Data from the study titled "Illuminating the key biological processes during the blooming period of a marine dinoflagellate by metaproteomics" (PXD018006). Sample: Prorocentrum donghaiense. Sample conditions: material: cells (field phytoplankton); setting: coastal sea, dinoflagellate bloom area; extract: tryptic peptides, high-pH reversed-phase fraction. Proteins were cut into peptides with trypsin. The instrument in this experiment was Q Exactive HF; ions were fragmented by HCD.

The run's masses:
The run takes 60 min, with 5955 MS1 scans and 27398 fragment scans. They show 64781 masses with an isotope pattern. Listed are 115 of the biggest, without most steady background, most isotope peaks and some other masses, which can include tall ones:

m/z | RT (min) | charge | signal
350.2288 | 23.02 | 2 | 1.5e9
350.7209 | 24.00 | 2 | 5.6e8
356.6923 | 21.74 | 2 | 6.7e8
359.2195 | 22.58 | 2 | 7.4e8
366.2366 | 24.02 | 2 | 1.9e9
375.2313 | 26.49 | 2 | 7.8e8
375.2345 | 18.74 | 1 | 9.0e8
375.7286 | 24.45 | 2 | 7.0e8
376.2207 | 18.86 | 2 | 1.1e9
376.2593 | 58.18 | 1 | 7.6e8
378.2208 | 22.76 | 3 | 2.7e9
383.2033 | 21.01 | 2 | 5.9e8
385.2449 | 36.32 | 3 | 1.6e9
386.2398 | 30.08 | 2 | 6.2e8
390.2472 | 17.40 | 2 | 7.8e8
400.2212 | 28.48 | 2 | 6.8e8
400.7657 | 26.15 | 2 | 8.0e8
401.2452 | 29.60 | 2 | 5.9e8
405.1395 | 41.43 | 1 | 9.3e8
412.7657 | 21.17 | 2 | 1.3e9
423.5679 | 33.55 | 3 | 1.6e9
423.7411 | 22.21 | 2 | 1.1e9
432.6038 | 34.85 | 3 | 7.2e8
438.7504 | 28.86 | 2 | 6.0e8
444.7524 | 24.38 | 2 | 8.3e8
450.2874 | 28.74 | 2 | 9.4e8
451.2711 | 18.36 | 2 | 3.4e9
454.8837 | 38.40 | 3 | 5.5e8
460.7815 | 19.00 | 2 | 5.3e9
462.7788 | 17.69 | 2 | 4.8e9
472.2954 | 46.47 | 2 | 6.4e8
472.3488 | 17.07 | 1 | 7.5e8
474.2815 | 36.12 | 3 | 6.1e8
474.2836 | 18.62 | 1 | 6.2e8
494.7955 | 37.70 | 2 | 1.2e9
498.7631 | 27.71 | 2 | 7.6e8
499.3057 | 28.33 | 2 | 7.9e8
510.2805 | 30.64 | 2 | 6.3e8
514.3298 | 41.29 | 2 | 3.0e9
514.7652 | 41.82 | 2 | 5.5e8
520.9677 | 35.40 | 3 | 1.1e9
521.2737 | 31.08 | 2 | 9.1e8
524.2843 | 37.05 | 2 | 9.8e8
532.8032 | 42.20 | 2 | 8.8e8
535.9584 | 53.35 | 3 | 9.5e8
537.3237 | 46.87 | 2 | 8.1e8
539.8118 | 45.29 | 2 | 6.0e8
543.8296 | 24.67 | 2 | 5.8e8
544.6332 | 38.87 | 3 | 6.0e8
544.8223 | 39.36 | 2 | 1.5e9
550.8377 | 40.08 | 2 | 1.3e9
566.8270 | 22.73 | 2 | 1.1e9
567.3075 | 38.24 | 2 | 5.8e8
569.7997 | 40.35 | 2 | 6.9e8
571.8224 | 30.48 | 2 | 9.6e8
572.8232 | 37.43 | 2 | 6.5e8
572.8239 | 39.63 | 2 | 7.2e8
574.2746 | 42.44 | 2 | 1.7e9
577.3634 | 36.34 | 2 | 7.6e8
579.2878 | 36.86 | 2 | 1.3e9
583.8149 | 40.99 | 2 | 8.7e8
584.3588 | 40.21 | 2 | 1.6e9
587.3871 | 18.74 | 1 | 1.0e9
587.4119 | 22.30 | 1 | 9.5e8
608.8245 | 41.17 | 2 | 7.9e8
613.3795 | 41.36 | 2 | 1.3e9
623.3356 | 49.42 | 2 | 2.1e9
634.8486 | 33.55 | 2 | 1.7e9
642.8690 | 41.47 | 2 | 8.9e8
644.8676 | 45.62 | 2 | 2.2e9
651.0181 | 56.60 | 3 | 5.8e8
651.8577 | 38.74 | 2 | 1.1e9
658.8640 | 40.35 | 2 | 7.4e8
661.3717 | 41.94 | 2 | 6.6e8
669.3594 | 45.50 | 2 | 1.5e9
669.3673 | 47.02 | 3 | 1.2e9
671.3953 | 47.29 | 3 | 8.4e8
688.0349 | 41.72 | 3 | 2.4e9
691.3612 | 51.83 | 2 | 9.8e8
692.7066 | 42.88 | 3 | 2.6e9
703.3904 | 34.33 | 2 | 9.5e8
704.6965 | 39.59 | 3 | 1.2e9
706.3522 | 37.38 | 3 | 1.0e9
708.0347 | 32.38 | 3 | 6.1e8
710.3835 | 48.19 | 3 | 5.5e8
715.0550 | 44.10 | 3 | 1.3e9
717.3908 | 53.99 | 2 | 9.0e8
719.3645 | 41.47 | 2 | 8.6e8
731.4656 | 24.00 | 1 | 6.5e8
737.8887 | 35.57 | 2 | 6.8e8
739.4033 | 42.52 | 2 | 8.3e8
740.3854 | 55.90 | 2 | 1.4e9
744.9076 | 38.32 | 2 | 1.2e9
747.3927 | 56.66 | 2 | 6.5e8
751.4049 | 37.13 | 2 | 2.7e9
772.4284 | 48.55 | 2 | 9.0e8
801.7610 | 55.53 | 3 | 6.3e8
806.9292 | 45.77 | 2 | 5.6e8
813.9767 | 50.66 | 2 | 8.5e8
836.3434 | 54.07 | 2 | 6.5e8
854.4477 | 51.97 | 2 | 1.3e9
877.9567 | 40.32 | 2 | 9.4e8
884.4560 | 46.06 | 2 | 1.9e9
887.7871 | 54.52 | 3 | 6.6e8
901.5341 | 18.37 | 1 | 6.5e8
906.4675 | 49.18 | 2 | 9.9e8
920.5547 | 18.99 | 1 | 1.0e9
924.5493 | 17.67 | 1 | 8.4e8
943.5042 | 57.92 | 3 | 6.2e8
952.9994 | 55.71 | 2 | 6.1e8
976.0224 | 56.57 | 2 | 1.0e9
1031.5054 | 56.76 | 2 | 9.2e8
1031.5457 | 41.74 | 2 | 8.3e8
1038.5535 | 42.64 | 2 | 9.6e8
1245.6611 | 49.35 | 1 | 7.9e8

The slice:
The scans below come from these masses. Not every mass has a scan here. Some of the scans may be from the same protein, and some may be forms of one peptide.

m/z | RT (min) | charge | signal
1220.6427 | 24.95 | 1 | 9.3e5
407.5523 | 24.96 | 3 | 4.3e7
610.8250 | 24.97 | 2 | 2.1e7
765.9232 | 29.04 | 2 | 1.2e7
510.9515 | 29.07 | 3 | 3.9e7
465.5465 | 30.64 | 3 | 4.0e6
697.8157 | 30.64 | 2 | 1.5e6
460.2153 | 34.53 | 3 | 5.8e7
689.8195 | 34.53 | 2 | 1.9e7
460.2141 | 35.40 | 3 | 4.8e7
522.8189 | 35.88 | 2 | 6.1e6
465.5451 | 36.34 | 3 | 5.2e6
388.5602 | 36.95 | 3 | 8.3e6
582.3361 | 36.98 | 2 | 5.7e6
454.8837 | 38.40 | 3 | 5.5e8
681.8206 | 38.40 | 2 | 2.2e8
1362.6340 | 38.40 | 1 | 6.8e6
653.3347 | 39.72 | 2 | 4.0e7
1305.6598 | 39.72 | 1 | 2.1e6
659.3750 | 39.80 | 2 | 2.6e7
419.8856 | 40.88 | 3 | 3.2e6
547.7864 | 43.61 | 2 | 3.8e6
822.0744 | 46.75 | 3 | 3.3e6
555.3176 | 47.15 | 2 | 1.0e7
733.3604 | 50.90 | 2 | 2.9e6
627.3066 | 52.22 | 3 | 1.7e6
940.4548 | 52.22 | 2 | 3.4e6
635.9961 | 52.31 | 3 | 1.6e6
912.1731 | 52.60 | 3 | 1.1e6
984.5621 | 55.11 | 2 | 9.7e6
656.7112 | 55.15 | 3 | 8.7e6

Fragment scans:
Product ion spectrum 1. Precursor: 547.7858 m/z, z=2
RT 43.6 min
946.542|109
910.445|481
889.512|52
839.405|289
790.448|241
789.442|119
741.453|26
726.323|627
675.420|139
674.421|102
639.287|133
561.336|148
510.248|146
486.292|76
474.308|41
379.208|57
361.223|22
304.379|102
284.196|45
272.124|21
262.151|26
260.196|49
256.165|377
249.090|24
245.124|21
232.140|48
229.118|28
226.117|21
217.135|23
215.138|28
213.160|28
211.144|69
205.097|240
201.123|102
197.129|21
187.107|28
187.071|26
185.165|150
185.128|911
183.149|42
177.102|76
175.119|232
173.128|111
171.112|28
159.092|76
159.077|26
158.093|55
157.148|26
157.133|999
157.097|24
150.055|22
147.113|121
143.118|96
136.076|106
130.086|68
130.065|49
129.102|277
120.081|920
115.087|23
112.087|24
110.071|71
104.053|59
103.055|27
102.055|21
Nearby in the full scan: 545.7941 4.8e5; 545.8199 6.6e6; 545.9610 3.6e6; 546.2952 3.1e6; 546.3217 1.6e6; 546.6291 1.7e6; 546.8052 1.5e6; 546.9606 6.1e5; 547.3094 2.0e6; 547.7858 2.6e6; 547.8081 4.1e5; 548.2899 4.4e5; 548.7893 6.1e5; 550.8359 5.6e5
Proposed peptides:
1) ALALSEMFGR, 99%
Fragment annotation:
y1 175.119
y2 232.140
y3 379.208
y4 510.248
y5 639.287
y6 726.323
y7 839.405
y8 910.445
b2 185.128
b3 256.165
y1-NH3 158.093
a2 157.133
int LS-CO 173.128
int FG-CO 177.102
int LS 201.123
int FG 205.097
immonium E 102.055
immonium M 104.053
immonium R-NH3 112.087
immonium F 120.081

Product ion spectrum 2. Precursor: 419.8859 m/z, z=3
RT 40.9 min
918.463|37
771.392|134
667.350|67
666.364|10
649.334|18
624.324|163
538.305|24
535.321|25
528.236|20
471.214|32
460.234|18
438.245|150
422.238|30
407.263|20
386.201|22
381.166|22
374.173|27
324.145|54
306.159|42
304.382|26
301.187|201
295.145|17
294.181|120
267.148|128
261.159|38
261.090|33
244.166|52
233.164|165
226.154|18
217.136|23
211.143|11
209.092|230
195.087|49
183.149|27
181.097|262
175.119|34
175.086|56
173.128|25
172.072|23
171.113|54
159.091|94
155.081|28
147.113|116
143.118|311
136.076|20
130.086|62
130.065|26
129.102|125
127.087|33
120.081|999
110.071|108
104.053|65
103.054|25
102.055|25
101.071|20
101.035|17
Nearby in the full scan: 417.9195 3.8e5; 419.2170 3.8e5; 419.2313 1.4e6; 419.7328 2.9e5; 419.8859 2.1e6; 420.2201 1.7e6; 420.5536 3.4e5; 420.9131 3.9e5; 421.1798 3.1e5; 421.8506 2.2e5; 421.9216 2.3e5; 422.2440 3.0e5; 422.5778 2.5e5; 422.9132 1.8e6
Proposed peptides:
1) EPLFFWHGPK, 99%
Fragment annotation:
y1 147.113
y2 244.166
y3 301.187
y4 438.245
y5 624.324
y6 771.392
y6++ 386.201
y7 918.463
y1-H2O 129.102
y1-NH3 130.086
y2-H2O 226.154
b2-H2O 209.092
a1 102.055
int GP-CO 127.087
int GP 155.081
int PL-CO 183.149
int HG 195.087
int PL 211.143
int LF-CO 233.164
int LF 261.159
int FF-CO 267.148
int FF 295.145
int WH 324.145
int WHG 381.166
int FWH 471.214
int FWHG 528.236
immonium H 110.071
immonium F 120.081
immonium W 159.091

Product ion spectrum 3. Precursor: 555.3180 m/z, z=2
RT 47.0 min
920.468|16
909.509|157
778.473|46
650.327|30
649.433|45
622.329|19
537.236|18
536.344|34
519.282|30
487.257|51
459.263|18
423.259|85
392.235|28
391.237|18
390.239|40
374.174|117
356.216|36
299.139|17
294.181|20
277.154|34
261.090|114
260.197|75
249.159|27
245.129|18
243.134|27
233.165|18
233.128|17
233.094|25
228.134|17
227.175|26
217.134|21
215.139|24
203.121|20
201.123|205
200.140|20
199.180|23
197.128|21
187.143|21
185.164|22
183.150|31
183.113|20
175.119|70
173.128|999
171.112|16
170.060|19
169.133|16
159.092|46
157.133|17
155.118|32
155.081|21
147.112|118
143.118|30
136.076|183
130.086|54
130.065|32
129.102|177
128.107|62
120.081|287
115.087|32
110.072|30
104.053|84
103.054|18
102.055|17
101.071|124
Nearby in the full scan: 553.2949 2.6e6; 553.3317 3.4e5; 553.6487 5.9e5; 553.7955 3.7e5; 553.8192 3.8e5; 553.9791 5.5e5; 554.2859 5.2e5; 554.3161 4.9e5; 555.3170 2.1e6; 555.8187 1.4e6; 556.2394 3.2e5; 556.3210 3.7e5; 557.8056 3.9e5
Proposed peptides:
1) TVMELLYLK, 99%
Fragment annotation:
y1 147.112
y2 260.197
y3 423.259
y4 536.344
y5 649.433
y6 778.473
y7 909.509
b2 201.123
y1-H2O 129.102
y1-NH3 130.086
b2-H2O 183.113
a2 173.128
int LL-CO 199.180
int EL-CO 215.139
int LL 227.175
int ME-CO 233.094
int EL 243.134
int LY-CO 249.159
int ME 261.090
int LY 277.154
int ELL 356.216
int MEL 374.174
int LLY 390.239
int MELL 487.257
int ELLY 519.282
immonium E 102.055
immonium M 104.053
immonium Y 136.076

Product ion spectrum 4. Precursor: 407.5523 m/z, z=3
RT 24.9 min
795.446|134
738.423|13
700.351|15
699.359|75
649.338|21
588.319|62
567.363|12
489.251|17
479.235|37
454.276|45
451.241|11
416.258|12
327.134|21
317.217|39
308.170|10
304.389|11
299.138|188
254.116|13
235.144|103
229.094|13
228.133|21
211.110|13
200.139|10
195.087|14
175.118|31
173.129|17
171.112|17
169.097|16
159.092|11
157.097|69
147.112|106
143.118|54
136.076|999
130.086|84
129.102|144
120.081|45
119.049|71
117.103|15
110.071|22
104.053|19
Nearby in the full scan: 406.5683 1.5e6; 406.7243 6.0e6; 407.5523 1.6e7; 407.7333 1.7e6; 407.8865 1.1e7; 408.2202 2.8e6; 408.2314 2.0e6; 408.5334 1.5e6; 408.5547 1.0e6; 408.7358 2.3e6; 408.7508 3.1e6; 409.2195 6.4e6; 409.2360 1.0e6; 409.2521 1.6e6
Proposed peptides:
1) YYVGGNLHGIK, 99%
Fragment annotation:
y1 147.112
y3 317.217
y4 454.276
y5 567.363
y7 738.423
y8 795.446
b2 327.134
y1-H2O 129.102
y1-NH3 130.086
a2 299.138
int GI-CO 143.118
int VG 157.097
int GI 171.112
int HG 195.087
int NL-CO 200.139
int NL 228.133
int GGN 229.094
int LHG 308.170
immonium H 110.071
immonium Y 136.076

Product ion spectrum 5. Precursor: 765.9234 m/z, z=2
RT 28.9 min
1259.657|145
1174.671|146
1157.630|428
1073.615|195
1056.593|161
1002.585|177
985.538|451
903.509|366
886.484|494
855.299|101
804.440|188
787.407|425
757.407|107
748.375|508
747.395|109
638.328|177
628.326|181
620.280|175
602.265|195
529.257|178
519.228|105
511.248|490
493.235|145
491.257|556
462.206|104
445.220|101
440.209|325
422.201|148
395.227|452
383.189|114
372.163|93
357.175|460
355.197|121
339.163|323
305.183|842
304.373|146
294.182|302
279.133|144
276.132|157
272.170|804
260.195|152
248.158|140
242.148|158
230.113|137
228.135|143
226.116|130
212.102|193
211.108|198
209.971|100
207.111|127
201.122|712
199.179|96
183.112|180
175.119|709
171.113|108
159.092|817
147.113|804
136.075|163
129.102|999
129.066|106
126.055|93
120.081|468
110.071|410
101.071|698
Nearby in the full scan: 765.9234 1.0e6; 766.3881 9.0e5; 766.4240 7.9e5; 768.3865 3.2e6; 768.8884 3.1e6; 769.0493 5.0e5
Proposed peptides:
1) EVQTAVVTQFRPR, 99%
Fragment annotation:
y1 175.119
y2 272.170
y6 804.440
y7 903.509
y8 1002.585
y9 1073.615
y10 1174.671
b3 357.175
b5 529.257
b6 628.326
b11 1259.657
y6-NH3 787.407
y7-NH3 886.484
y9-NH3 1056.593
y10-NH3 1157.630
b2-H2O 211.108
b3-H2O 339.163
b4-H2O 440.209
b5-H2O 511.248
a2 201.122
parent-NH3++ 757.407
int AV 171.113
int QT-H2O 212.102
int QT 230.113
int QF 276.132
immonium Q 101.071
immonium F 120.081

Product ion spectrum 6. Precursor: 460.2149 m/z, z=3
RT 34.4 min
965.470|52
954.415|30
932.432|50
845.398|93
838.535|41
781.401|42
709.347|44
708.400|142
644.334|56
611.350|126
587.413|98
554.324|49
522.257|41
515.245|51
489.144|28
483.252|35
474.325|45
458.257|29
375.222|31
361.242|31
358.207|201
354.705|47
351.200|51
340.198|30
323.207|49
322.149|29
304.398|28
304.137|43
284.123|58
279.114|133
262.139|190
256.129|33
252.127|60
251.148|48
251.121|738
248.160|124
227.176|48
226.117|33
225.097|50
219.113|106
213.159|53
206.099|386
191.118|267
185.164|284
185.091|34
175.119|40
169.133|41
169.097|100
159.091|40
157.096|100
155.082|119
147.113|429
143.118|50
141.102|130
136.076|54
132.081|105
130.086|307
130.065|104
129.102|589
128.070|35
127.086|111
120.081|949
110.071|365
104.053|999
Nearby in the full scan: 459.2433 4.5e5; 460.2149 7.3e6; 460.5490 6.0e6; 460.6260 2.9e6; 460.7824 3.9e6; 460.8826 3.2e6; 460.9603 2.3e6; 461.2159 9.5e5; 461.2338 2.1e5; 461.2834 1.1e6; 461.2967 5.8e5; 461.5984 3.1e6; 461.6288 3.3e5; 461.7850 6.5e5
Proposed peptides:
1) MFAPSHWM[+15.9949]LDK, 99%
Fragment annotation:
y1 147.113
y2 262.139
y3 375.222
y4 522.257
y6 845.398
y7 932.432
y8++ 515.245
b2 279.114
y1-H2O 129.102
y1-NH3 130.086
y4-CH4SO 458.257
y5-CH4SO 644.334
y6-CH4SO 781.401
a2 251.121
int AP-CO 141.102
int PS-CO 157.096
int AP 169.097
int PS 185.091
int FA-CO 191.118
int FA 219.113
int SH 225.097
int APS 256.129
int PSH-H2O 304.137
int PSH 322.149
immonium M 104.053
immonium H 110.071
immonium F 120.081
immonium W 159.091

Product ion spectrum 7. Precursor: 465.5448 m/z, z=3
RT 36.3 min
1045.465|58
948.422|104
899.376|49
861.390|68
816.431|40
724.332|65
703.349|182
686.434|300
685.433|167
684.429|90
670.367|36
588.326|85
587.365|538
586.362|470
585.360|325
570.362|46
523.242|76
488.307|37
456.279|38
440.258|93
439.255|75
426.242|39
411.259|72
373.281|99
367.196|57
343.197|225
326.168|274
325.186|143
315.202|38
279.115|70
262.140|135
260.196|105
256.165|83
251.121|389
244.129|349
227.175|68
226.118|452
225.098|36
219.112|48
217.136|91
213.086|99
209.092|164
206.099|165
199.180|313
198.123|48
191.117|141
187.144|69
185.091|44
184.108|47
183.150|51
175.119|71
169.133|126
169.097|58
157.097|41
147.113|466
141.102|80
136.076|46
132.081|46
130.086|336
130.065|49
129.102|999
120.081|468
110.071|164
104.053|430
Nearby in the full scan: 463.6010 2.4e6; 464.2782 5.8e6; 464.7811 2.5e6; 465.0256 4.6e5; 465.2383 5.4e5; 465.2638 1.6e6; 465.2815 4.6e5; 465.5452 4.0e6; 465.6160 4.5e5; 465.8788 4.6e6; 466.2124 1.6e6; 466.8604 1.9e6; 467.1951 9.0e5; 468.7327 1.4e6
Relative to scan 6, this peptide measures about 15.99 Da heavier. The peaks in common include scan 6's b2, y1 and y2. Shifted by that mass, divided by the ion's charge: that scan's y6 to 861.390, y7 to 948.422, y8++ to 523.242.
Proposed peptides:
1) MFAPSHWM[+31.9898]LDK, 50%
2) MFAPSHW[+31.9898]MLDK, 35%
Positional isomers that this scan does not fully resolve.
Fragment annotation for the first candidate:
y1 147.113
y2 262.140
y5 724.332
y6 861.390
y7 948.422
y8 1045.465
y8++ 523.242
b2 279.115
y1-H2O 129.102
y1-NH3 130.086
y2-H2O 244.129
a2 251.121
immonium M 104.053
immonium H 110.071
immonium F 120.081

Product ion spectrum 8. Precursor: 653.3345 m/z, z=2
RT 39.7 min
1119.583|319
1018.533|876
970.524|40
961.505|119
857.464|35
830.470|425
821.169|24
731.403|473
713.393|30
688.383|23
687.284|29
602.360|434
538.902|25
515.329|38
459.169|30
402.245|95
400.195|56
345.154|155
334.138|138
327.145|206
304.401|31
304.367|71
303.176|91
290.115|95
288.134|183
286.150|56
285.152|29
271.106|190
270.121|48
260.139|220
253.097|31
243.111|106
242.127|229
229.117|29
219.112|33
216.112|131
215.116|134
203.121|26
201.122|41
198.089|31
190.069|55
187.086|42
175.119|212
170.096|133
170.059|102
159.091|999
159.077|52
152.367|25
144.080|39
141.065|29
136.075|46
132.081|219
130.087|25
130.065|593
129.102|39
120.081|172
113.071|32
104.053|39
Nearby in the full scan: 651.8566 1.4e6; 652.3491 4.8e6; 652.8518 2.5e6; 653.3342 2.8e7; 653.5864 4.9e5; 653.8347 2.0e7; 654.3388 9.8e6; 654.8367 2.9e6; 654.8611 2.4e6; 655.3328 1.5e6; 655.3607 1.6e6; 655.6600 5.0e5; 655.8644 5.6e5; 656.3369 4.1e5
Proposed peptides:
1) WTGMVESLVQR, 99%
Fragment annotation:
y1 175.119
y2 303.176
y3 402.245
y4 515.329
y5 602.360
y6 731.403
y7 830.470
y8 961.505
y9 1018.533
y10 1119.583
b2 288.134
b3 345.154
y2-NH3 286.150
y6-H2O 713.393
b2-H2O 270.121
b3-H2O 327.145
a2 260.139
int TG-H2O 141.065
int TG 159.077
int SL 201.122
int VE 229.117
int TGM 290.115
immonium M 104.053
immonium W 159.091

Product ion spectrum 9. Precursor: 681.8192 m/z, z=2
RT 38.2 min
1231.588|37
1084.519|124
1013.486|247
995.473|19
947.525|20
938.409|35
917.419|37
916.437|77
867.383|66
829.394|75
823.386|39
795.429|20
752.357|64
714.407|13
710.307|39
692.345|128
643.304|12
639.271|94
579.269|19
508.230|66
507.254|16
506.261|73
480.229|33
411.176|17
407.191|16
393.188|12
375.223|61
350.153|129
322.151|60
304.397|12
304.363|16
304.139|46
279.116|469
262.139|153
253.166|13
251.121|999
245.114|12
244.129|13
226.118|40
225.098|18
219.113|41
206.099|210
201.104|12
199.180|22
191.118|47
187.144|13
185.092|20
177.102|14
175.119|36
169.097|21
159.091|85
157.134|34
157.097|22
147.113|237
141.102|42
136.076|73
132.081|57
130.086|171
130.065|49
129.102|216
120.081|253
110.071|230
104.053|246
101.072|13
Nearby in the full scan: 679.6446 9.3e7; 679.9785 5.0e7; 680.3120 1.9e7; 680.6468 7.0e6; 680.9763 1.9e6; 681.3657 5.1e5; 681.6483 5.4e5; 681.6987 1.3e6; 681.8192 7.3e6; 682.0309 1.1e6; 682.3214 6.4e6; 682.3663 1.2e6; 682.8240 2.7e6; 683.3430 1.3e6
Against scan 6, the neutral mass is about 16.00 Da lighter. Recurring here: that scan's b2, y1, y2 and y3. Shifted by that mass, divided by the ion's charge: that scan's y4 to 506.261, y6 to 829.394, y7 to 916.437, y8++ to 507.254.
Proposed peptides:
1) MFAPSHWMLDK, 99%
Fragment annotation:
y1 147.113
y2 262.139
y3 375.223
y4 506.261
y5 692.345
y6 829.394
y7 916.437
y8 1013.486
y8++ 507.254
y9 1084.519
y10 1231.588
b2 279.116
b3 350.153
y1-H2O 129.102
y1-NH3 130.086
y2-H2O 244.129
y2-NH3 245.114
y8-H2O 995.473
a2 251.121
int AP-CO 141.102
int PS-CO 157.097
int AP 169.097
int PS 185.092
int FA-CO 191.118
int FA 219.113
int SH 225.098
int PSH-H2O 304.139
int PSH 322.151
int APSH 393.188
int SHW 411.176
int PSHW 508.230
int PSHWM 639.271
int PSHWML 752.357
immonium M 104.053
immonium H 110.071
immonium F 120.081
immonium W 159.091

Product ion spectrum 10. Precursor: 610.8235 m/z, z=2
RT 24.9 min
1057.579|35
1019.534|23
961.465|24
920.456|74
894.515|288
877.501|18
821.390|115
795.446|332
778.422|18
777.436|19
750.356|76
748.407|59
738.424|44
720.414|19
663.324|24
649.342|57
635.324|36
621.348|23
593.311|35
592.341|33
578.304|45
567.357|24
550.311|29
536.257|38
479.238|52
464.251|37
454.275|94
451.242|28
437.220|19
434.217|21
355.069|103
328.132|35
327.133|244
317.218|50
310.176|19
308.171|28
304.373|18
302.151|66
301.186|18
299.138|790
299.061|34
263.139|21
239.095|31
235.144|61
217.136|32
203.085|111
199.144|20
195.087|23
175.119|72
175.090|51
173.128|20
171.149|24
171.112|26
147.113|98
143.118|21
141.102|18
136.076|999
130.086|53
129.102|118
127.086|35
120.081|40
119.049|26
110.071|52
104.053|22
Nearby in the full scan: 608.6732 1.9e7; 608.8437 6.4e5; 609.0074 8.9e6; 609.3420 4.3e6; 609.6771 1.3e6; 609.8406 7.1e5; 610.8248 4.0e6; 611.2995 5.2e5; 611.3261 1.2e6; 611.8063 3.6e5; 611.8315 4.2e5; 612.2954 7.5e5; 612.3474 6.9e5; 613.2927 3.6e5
Same neutral mass as scan 4, at another charge and at about the same time. Recurring here: that scan's b2, y1, y3, y4, y5, y7 and y8.
Proposed peptides:
1) YYVGGNLHGIK, 99%
Fragment annotation:
y1 147.113
y3 317.218
y4 454.275
y5 567.357
y7 738.424
y8 795.446
y9 894.515
y10 1057.579
b2 327.133
y1-H2O 129.102
y1-NH3 130.086
y8-NH3 778.422
a2 299.138
int GI-CO 143.118
int GI 171.112
int HG 195.087
int YV-CO 235.144
int YV 263.139
int LHG 308.171
immonium H 110.071
immonium Y 136.076

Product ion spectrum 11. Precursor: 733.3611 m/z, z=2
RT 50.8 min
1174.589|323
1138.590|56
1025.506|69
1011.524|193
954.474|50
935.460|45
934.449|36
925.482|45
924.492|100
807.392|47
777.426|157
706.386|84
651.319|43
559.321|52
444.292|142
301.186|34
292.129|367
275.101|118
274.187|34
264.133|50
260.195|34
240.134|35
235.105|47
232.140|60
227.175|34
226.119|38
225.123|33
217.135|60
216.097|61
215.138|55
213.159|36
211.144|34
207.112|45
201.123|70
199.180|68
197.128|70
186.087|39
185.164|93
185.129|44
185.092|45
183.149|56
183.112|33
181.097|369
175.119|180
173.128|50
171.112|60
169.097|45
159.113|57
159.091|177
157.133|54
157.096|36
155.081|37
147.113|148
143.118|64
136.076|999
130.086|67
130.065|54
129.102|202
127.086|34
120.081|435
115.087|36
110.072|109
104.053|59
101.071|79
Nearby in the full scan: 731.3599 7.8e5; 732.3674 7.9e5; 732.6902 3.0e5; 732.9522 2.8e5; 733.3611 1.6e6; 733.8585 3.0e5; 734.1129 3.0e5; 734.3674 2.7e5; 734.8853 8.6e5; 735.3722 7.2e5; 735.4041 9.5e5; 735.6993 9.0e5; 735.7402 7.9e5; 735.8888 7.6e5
Proposed peptides:
1) YQYSFAFDVLGR, 99%
Fragment annotation:
y1 175.119
y2 232.140
y4 444.292
y5 559.321
y6 706.386
y7 777.426
y8 924.492
y9 1011.524
y10 1174.589
b2 292.129
b2-NH3 275.101
a2 264.133
int LG-CO 143.118
int LG 171.112
int VL-CO 185.164
int SF-CO 207.112
int VL 213.159
int SF 235.105
immonium Q 101.071
immonium F 120.081
immonium Y 136.076

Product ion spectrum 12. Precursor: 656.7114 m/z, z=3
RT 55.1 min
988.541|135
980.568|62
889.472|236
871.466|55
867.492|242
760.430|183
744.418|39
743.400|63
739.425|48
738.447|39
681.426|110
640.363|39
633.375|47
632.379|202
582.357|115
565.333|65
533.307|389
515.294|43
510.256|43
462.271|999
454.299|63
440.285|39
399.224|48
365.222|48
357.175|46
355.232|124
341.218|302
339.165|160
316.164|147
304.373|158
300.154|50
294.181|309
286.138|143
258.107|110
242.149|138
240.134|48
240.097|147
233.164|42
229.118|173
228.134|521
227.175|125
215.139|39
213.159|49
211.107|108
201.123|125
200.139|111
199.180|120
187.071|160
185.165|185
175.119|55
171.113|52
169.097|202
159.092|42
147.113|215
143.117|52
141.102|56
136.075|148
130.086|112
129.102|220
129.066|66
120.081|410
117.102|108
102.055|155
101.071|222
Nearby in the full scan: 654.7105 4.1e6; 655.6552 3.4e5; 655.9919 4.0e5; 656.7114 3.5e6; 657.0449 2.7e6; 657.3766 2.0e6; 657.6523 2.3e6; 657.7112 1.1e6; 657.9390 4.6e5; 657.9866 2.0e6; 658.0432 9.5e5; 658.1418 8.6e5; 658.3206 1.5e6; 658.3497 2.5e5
Proposed peptides:
1) VQLLQVGEIVEQVAPAFK, 99%
Fragment annotation:
y1 147.113
y2 294.181
y3 365.222
y4 462.271
y5 533.307
y6 632.379
y7 760.430
y8 889.472
y9 988.541
b2 228.134
b3 341.218
b4 454.299
b5 582.357
b6 681.426
b7 738.447
b8 867.492
b9 980.568
y1-H2O 129.102
y1-NH3 130.086
y7-NH3 743.400
y8-H2O 871.466
b2-NH3 211.107
b5-NH3 565.333
a2 200.139
int AP-CO 141.102
int VA-CO 143.117
int AP 169.097
int VA 171.113
int IV-CO 185.165
int GE 187.071
int LL-CO 199.180
int VE-CO 201.123
int IV 213.159
int LL 227.175
int VE 229.118
int EQ-H2O 240.097
int APA 240.134
int QL 242.149
int EQ 258.107
int VGE 286.138
int GEI 300.154
int PAF 316.164
int VEQ-H2O 339.165
int QLL 355.232
int VEQ 357.175
int VGEI 399.224
immonium Q 101.071
immonium E 102.055
immonium F 120.081

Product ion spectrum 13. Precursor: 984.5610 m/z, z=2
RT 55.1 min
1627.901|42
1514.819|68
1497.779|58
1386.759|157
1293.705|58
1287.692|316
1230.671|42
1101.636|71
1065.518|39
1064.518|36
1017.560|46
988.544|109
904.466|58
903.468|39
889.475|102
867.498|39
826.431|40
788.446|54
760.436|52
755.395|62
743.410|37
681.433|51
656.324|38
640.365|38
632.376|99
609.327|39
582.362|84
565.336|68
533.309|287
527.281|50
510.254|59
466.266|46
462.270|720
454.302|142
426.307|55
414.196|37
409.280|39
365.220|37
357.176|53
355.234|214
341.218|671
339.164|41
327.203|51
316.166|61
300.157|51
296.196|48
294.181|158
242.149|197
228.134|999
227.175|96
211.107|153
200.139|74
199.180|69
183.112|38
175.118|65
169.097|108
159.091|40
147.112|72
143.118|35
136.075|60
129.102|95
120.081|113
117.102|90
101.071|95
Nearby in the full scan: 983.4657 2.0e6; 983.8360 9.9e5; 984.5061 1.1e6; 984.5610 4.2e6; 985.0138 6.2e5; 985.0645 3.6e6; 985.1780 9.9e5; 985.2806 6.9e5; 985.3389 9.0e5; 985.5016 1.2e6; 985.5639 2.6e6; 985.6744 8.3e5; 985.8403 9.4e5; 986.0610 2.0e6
The same neutral mass as scan 12, in a different charge state and at about the same time. Shared peaks include scan 12's y2, y3, y4, y5, y6, y7, y8 and y9.
Proposed peptides:
1) VQLLQVGEIVEQVAPAFK, 99%
Fragment annotation:
y1 147.112
y2 294.181
y3 365.220
y4 462.270
y5 533.309
y6 632.376
y7 760.436
y8 889.475
y9 988.544
y10 1101.636
y11 1230.671
y12 1287.692
y13 1386.759
y14 1514.819
y15 1627.901
b2 228.134
b3 341.218
b4 454.302
b5 582.362
b6 681.433
b8 867.498
y1-H2O 129.102
y7-NH3 743.410
y14-NH3 1497.779
b2-NH3 211.107
b5-NH3 565.336
a2 200.139
a4 426.307
int AP 169.097
int LL-CO 199.180
int LL 227.175
int QL 242.149
int GEI 300.157
int PAF 316.166
int VEQ-H2O 339.164
int QLL 355.234
int VEQ 357.176
int QVGE 414.196
immonium Q 101.071
immonium F 120.081

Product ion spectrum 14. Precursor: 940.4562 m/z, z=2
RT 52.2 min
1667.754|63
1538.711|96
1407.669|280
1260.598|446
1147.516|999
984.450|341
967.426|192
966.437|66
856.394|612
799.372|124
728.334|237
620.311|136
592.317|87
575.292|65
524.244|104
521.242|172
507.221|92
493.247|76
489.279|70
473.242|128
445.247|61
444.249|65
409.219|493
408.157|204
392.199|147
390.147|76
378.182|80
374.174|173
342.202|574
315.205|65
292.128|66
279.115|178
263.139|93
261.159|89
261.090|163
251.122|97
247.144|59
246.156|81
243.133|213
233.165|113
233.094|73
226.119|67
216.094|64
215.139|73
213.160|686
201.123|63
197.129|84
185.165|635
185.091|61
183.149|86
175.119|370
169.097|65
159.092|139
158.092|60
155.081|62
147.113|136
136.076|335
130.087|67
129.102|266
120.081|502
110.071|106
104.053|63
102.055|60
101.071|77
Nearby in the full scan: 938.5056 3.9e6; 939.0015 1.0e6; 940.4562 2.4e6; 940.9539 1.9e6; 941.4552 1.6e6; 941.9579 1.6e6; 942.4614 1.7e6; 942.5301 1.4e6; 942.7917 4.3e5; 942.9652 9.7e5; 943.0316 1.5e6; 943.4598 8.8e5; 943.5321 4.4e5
Proposed peptides:
1) VLEMFIYQGAGFDYAR, 99%
Fragment annotation:
y1 175.119
y2 246.156
y3 409.219
y4 524.244
y6 728.334
y7 799.372
y8 856.394
y9 984.450
y10 1147.516
y11 1260.598
y12 1407.669
y13 1538.711
y14 1667.754
b2 213.160
b3 342.202
b4 473.242
b5 620.311
y1-NH3 158.092
y4-NH3 507.221
y9-H2O 966.437
y9-NH3 967.426
a2 185.165
a4 445.247
a5 592.317
int LE-CO 215.139
int EM-CO 233.094
int FI-CO 233.165
int LE 243.133
int MF-CO 251.122
int EM 261.090
int FI 261.159
int MF 279.115
int YQ 292.128
int LEM 374.174
int EMF-H2O 390.147
int MFI 392.199
int EMF 408.157
int LEMF 521.242
immonium Q 101.071
immonium E 102.055
immonium M 104.053
immonium F 120.081
immonium Y 136.076

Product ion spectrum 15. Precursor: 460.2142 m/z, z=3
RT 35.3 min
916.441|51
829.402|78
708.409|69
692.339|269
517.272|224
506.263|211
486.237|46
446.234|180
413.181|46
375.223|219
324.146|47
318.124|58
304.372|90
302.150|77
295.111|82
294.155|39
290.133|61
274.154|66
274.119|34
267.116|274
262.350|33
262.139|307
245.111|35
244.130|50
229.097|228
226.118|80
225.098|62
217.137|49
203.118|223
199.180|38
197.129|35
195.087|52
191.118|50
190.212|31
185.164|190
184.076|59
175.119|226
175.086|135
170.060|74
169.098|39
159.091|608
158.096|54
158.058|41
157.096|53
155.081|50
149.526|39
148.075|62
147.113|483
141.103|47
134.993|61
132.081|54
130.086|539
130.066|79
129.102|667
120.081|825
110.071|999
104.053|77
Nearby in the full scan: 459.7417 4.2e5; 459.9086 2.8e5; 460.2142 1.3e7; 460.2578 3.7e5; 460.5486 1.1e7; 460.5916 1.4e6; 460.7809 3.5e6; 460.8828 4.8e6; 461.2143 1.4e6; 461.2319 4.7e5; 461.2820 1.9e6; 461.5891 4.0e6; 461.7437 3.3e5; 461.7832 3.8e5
The same precursor as scan 6. A modification may sit on another residue here, which would move the fragments between the two sites. Recurring here: that scan's y1, y2 and y3.
Proposed peptides:
1) M[+15.9949]FAPSHWMLDK, 99%
Fragment annotation:
y1 147.113
y2 262.139
y3 375.223
y4 506.263
y5 692.339
y6 829.402
y7 916.441
b2 295.111
y1-H2O 129.102
y1-NH3 130.086
y2-H2O 244.130
y2-NH3 245.111
b3-CH4SO 302.150
b5-CH4SO 486.237
a2 267.116
int AP-CO 141.103
int AP 169.098
int SH 225.098
int WM-CO 290.133
int WM 318.124
int HW 324.146
immonium M 104.053
immonium H 110.071
immonium F 120.081
immonium W 159.091

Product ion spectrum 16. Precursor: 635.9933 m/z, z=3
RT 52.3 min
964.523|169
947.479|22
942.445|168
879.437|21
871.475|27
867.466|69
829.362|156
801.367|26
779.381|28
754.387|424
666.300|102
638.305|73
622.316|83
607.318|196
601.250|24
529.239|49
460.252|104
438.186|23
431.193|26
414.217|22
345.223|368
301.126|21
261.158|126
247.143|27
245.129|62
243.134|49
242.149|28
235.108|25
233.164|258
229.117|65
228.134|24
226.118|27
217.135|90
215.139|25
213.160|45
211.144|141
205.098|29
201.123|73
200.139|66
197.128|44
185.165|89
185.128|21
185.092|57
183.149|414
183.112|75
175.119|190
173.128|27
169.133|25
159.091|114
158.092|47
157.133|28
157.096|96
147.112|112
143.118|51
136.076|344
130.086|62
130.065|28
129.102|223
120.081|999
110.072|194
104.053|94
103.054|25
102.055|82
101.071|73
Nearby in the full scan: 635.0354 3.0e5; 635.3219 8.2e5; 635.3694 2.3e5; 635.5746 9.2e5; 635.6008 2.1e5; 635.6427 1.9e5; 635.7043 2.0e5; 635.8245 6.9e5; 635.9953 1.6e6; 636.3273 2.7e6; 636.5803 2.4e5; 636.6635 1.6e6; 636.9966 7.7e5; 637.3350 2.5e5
Proposed peptides:
1) LDYHHYLPIFFDGLR, 99%
Fragment annotation:
y1 175.119
y3 345.223
y4 460.252
y5 607.318
y6 754.387
y7 867.466
y8 964.523
b2 229.117
b4 529.239
b5 666.300
b6 829.362
b7 942.445
y1-NH3 158.092
a2 201.123
a5 638.305
a6 801.367
int LP-CO 183.149
int LP 211.144
int IF-CO 233.164
int IF 261.158
int YHH 438.186
int YHHY 601.250
immonium H 110.072
immonium F 120.081
immonium Y 136.076

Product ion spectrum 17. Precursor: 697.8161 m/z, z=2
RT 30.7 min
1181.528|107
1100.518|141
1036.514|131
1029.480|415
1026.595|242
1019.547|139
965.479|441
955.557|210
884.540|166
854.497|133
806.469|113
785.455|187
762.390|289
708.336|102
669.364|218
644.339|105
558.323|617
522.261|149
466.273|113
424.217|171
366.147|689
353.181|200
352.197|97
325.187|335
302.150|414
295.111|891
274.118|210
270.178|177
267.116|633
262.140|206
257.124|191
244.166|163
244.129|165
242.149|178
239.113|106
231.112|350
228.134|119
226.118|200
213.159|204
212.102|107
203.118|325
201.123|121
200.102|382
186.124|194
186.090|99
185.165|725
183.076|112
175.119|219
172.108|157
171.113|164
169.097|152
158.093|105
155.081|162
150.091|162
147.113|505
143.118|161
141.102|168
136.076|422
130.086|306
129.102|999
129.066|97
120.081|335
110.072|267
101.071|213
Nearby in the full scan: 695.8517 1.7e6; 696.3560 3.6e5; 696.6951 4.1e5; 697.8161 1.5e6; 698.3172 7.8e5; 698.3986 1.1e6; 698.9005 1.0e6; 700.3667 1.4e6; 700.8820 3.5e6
Compared with scan 6, this peptide measures about 15.99 Da heavier. Shared peaks include scan 6's y1, y2 and y4. Shifted by that mass: scan 6's b2 to 295.111.
Proposed peptides:
1) M[+15.9949]FAPSHWM[+15.9949]LDK, 99%
Fragment annotation:
y1 147.113
y2 262.140
y4 522.261
y5 708.336
y8 1029.480
y9 1100.518
b2 295.111
b3 366.147
y1-H2O 129.102
y1-NH3 130.086
y2-H2O 244.129
y5-CH4SO 644.339
y8-CH4SO 965.479
y9-CH4SO 1036.514
b2-CH4SO 231.112
b3-CH4SO 302.150
a2 267.116
immonium H 110.072
immonium F 120.081

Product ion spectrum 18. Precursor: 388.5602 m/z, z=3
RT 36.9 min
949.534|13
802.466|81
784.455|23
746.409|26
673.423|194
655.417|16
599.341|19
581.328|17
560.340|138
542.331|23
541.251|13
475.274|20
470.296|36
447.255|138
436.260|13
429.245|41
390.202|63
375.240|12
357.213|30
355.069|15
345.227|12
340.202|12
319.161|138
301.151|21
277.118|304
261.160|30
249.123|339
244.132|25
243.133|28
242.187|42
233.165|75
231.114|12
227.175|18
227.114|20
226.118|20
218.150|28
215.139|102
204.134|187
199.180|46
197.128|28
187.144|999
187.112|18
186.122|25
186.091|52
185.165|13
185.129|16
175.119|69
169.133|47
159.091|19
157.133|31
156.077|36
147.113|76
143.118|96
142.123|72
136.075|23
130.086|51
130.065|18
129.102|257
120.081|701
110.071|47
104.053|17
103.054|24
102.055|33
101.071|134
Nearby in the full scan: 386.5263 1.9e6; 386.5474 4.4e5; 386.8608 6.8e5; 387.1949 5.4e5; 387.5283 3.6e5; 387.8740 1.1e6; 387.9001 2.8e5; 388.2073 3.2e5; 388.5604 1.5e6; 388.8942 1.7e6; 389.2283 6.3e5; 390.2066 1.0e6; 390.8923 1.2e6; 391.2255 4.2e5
Proposed peptides:
1) TIFEIIKDGK, 99%
Fragment annotation:
y1 147.113
y2 204.134
y3 319.161
y4 447.255
y5 560.340
y6 673.423
y7 802.466
y8 949.534
y8++ 475.274
b2 215.139
y1-H2O 129.102
y1-NH3 130.086
y2-H2O 186.122
y3-H2O 301.151
y4-H2O 429.245
y5-H2O 542.331
y6-H2O 655.417
y7-H2O 784.455
b2-H2O 197.128
a2 187.144
int II-CO 199.180
int II 227.175
int IF-CO 233.165
int IK 242.187
int EI 243.133
int FE-CO 249.123
int IF 261.160
int FE 277.118
int IKD 357.213
int IFE 390.202
int IIKD 470.296
immonium E 102.055
immonium F 120.081

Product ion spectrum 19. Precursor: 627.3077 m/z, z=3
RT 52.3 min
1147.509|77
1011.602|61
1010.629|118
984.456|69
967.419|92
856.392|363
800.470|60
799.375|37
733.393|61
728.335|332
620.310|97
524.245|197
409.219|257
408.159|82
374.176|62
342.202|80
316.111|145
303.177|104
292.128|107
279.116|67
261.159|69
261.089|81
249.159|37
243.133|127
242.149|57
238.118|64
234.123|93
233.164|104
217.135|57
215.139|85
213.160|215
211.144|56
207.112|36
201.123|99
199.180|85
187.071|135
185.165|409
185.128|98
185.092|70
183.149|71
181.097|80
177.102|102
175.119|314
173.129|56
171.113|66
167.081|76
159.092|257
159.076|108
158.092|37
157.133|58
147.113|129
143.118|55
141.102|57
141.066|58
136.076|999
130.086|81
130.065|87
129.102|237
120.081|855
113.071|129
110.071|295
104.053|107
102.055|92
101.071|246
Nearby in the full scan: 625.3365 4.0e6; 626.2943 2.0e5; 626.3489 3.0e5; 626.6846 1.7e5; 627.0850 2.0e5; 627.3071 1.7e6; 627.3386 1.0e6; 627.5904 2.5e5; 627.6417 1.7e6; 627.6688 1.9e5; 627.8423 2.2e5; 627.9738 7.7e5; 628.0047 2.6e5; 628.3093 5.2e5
Same neutral mass as scan 14, at another charge and at about the same time. Recurring here: that scan's y1, y3, y4, y6, y7, y8, y9 and y10.
Proposed peptides:
1) VLEMFIYQGAGFDYAR, 99%
Fragment annotation:
y1 175.119
y3 409.219
y4 524.245
y6 728.335
y7 799.375
y8 856.392
y9 984.456
y10 1147.509
b2 213.160
b3 342.202
b5 620.310
b6 733.393
y1-NH3 158.092
y9-NH3 967.419
a2 185.165
int LE-CO 215.139
int FI-CO 233.164
int LE 243.133
int EM 261.089
int FI 261.159
int MF 279.116
int YQ 292.128
int LEM 374.176
int EMF 408.159
immonium Q 101.071
immonium E 102.055
immonium M 104.053
immonium F 120.081
immonium Y 136.076

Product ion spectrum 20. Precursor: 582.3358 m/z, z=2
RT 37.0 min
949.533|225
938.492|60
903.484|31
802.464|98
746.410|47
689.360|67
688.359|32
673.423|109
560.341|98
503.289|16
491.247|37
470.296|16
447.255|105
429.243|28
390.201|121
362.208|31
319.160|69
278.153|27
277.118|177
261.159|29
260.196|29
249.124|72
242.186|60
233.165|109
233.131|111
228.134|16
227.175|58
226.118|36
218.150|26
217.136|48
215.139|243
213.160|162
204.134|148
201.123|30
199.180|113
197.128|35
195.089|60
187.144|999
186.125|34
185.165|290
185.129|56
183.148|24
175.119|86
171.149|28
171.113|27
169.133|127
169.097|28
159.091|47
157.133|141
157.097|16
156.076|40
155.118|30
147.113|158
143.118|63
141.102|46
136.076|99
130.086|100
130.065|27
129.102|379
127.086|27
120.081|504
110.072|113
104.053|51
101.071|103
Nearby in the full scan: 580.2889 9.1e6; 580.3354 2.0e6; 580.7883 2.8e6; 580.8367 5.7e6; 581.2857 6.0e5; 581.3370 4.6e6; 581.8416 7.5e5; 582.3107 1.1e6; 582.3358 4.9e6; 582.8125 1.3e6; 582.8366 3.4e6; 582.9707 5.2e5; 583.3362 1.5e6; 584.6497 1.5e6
The same neutral mass as scan 18, in a different charge state and at about the same time. Shared peaks include scan 18's y1, y2, y3, y4, y5, y6, y7 and y8.
Proposed peptides:
1) TIFEIIKDGK, 99%
Fragment annotation:
y1 147.113
y2 204.134
y3 319.160
y4 447.255
y5 560.341
y6 673.423
y7 802.464
y8 949.533
b2 215.139
b3 362.208
b4 491.247
y1-H2O 129.102
y1-NH3 130.086
y4-H2O 429.243
b2-H2O 197.128
a2 187.144
int II-CO 199.180
int II 227.175
int IF-CO 233.165
int IK 242.186
int FE-CO 249.124
int IF 261.159
int FE 277.118
int IFE 390.201
int IIKD 470.296
immonium F 120.081

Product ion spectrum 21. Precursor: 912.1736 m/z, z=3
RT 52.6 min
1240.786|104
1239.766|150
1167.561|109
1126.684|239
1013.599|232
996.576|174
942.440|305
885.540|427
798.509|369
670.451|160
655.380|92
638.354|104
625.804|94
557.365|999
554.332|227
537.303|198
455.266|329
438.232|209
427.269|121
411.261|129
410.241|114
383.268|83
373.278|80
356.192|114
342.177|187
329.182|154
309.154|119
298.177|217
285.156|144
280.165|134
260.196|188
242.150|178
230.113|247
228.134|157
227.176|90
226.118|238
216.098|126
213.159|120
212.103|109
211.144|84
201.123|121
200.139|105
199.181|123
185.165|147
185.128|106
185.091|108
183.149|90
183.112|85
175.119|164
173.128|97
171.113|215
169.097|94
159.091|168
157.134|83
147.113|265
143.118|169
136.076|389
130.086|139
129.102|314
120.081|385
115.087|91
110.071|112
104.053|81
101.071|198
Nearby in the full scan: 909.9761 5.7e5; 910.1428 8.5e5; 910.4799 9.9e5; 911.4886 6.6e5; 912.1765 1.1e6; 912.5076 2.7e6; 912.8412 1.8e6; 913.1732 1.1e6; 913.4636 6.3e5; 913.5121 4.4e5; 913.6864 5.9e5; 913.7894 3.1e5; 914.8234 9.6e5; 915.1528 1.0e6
Proposed peptides:
1) AVGNIVTGDDPQTQVILQSGALPSLLK, 99%
Fragment annotation:
y1 147.113
y2 260.196
y3 373.278
y5 557.365
y6 670.451
y8 798.509
y9 885.540
y10 1013.599
y11 1126.684
y12 1239.766
b2 171.113
b3 228.134
b4 342.177
b5 455.266
b6 554.332
b7 655.380
b12 1167.561
y1-H2O 129.102
y1-NH3 130.086
y10-NH3 996.576
b5-NH3 438.232
b6-NH3 537.303
b7-NH3 638.354
a2 143.118
a3 200.139
a5 427.269
int AL-CO 157.134
int VT-CO 173.128
int VT-H2O 183.112
int LP-CO 183.149
int PS 185.091
int AL 185.128
int IV-CO 185.165
int IL-CO 199.181
int VT 201.123
int LP 211.144
int QT-H2O 212.103
int IV 213.159
int QS 216.098
int PQ 226.118
int IL 227.176
int QT 230.113
int LQ 242.150
int LPS-H2O 280.165
int GNI 285.156
int LPS 298.177
int TQV 329.182
int LPSL 411.261
immonium Q 101.071

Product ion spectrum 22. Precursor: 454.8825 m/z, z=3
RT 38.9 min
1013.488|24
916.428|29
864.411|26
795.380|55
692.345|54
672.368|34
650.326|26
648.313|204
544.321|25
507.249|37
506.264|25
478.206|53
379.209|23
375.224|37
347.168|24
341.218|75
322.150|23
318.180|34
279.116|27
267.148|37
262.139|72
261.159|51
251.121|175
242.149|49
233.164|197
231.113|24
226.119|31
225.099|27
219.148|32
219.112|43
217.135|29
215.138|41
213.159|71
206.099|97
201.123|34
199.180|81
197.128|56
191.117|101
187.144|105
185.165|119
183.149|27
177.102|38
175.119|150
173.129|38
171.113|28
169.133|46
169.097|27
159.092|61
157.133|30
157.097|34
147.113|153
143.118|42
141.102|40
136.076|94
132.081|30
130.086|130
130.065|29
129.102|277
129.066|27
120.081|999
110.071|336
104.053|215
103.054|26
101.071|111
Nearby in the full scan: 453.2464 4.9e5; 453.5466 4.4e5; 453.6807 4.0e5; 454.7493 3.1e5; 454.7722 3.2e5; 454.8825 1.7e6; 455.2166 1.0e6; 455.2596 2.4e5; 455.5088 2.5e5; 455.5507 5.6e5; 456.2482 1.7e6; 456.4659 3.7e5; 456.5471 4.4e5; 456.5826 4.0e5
The same neutral mass as scan 9, at another charge. Recurring here: scan 9's y1, y2, y3, y4, y5, y7, y8 and y8++.
Proposed peptides:
1) MFAPSHWMLDK, 99%
Fragment annotation:
y1 147.113
y2 262.139
y3 375.224
y4 506.264
y5 692.345
y7 916.428
y8 1013.488
y8++ 507.249
b2 279.116
y1-H2O 129.102
y1-NH3 130.086
a2 251.121
int AP-CO 141.102
int AP 169.097
int FA-CO 191.117
int FA 219.112
int SH 225.099
int PSH 322.150
immonium M 104.053
immonium H 110.071
immonium F 120.081
immonium W 159.092

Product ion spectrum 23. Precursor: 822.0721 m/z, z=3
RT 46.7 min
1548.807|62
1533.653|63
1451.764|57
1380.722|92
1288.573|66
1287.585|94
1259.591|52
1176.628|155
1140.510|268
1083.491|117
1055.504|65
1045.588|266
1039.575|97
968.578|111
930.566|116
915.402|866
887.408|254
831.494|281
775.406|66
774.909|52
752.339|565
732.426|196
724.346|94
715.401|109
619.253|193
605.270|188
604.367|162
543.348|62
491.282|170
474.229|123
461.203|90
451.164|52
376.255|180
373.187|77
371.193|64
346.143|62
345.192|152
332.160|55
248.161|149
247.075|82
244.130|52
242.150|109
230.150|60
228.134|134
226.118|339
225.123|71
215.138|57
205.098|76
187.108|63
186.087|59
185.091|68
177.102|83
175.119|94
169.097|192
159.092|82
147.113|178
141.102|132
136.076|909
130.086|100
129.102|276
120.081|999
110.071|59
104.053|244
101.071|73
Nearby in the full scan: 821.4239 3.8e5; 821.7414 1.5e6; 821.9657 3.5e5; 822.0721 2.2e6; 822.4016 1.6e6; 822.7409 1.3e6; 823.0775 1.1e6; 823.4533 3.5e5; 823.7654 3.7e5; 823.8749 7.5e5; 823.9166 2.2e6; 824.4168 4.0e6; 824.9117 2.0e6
Proposed peptides:
1) TRTDMFYPAGFMDVVQIDKTK picked at isotope +1, 99%
Fragment annotation:
y1 147.113
y2 248.161
y3 376.255
y4 491.282
y5 604.367
y6 732.426
y7 831.494
y8 930.566
y9 1045.588
y10 1176.628
y12 1380.722
y13 1451.764
y14 1548.807
y14++ 774.909
b4 474.229
b5 605.270
b6 752.339
b7 915.402
b9 1083.491
b10 1140.510
b11 1287.585
b13 1533.653
y1-H2O 129.102
y1-NH3 130.086
y2-H2O 230.150
y6-NH3 715.401
a6 724.346
a7 887.408
a9 1055.504
a11 1259.591
int PA-CO 141.102
int PA 169.097
int GF-CO 177.102
int GF 205.098
int PAG 226.118
int VQ 228.134
int QI 242.150
int DK 244.130
int DM 247.075
int YPA 332.160
int MDV 346.143
int PAGF 373.187
int GFMD 451.164
int PAGFMD 619.253
immonium Q 101.071
immonium M 104.053
immonium F 120.081
immonium Y 136.076
y14++ isotope 775.406

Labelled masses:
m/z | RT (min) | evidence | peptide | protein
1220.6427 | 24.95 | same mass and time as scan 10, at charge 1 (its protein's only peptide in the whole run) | YYVGGNLHGIK | sulfate adenylyltransferase (A0ABN9TD39) (rests on one peptide)
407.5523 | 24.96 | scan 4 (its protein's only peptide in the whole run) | YYVGGNLHGIK | sulfate adenylyltransferase (A0ABN9TD39) (rests on one peptide)
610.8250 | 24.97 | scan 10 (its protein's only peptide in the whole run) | YYVGGNLHGIK | sulfate adenylyltransferase (A0ABN9TD39) (rests on one peptide)
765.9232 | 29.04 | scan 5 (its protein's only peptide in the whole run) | EVQTAVVTQFRPR | Uncharacterized protein (A0ABN9ST08) (rests on one peptide)
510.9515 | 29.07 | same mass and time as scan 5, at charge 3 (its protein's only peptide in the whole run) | EVQTAVVTQFRPR | Uncharacterized protein (A0ABN9ST08) (rests on one peptide)
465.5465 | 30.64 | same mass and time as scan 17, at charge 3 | M[+15.9949]FAPSHWM[+15.9949]LDK | 40S ribosomal protein S4 (A0ABN9RRE6)
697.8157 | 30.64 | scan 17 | M[+15.9949]FAPSHWM[+15.9949]LDK | 40S ribosomal protein S4 (A0ABN9RRE6)
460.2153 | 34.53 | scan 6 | MFAPSHWM[+15.9949]LDK | 40S ribosomal protein S4 (A0ABN9RRE6)
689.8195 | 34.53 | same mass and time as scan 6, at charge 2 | MFAPSHWM[+15.9949]LDK | 40S ribosomal protein S4 (A0ABN9RRE6)
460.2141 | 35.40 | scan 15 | M[+15.9949]FAPSHWMLDK | 40S ribosomal protein S4 (A0ABN9RRE6)
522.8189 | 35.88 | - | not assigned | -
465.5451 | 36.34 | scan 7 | MFAPSHWM[+31.9898]LDK (site uncertain) | 40S ribosomal protein S4 (A0ABN9RRE6)
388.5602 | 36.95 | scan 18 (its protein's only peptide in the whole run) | TIFEIIKDGK | 60S acidic ribosomal protein P2 (A0ABN9SLB0) (rests on one peptide)
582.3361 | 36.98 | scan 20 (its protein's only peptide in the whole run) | TIFEIIKDGK | 60S acidic ribosomal protein P2 (A0ABN9SLB0) (rests on one peptide)
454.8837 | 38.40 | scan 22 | MFAPSHWMLDK | 40S ribosomal protein S4 (A0ABN9RRE6)
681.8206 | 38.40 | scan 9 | MFAPSHWMLDK | 40S ribosomal protein S4 (A0ABN9RRE6)
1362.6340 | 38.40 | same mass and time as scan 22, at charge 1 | MFAPSHWMLDK | 40S ribosomal protein S4 (A0ABN9RRE6)
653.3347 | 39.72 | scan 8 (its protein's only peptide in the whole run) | WTGMVESLVQR | Phospholipase B-like (A0ABN9UMQ2) (rests on one peptide)
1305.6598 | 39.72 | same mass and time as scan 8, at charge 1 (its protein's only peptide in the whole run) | WTGMVESLVQR | Phospholipase B-like (A0ABN9UMQ2) (rests on one peptide)
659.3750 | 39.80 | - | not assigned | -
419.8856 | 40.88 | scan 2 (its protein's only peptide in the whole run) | EPLFFWHGPK | Prolyl 4-hydroxylase alpha subunit Fe(2+) 2OG dioxygenase domain-containing protein (A0ABN9U7F8) (rests on one peptide)
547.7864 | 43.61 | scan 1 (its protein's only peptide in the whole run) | ALALSEMFGR | Chitin deacetylase (A0ABN9QXS7) (rests on one peptide)
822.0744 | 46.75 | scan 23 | TRTDMFYPAGFMDVVQIDKTK picked at isotope +1 | 40S ribosomal protein S4 (A0ABN9RRE6)
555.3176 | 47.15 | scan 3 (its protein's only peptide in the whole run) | TVMELLYLK | Uncharacterized protein (A0ABN9X0G4) (rests on one peptide)
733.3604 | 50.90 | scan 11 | YQYSFAFDVLGR | Beta-lactamase-related domain-containing protein (A0ABN9QHE2)
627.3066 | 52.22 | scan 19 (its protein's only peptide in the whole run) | VLEMFIYQGAGFDYAR | Molecular chaperone HtpG (A0ABN9UKI9) (rests on one peptide)
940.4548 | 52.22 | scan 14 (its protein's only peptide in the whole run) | VLEMFIYQGAGFDYAR | Molecular chaperone HtpG (A0ABN9UKI9) (rests on one peptide)
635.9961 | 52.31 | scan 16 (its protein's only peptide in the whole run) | LDYHHYLPIFFDGLR | Uncharacterized protein (A0ABN9S9I7) (rests on one peptide)
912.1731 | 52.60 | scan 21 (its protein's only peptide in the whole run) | AVGNIVTGDDPQTQVILQSGALPSLLK | IBB domain-containing protein (A0ABN9VMX3) (rests on one peptide)
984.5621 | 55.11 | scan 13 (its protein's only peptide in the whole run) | VQLLQVGEIVEQVAPAFK | PWI domain-containing protein (A0ABN9UAF0) (rests on one peptide)
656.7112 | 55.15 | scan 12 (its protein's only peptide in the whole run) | VQLLQVGEIVEQVAPAFK | PWI domain-containing protein (A0ABN9UAF0) (rests on one peptide)

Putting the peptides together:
- Scans 6, 7, 9, 15, 17, 22 and 23: 2 peptides of 40S ribosomal protein S4 (PCOR1329_LOCUS21485, A0ABN9RRE6, Prorocentrum cordatum). These scans cover residues 12-22 and 76-96 of its 258 residues.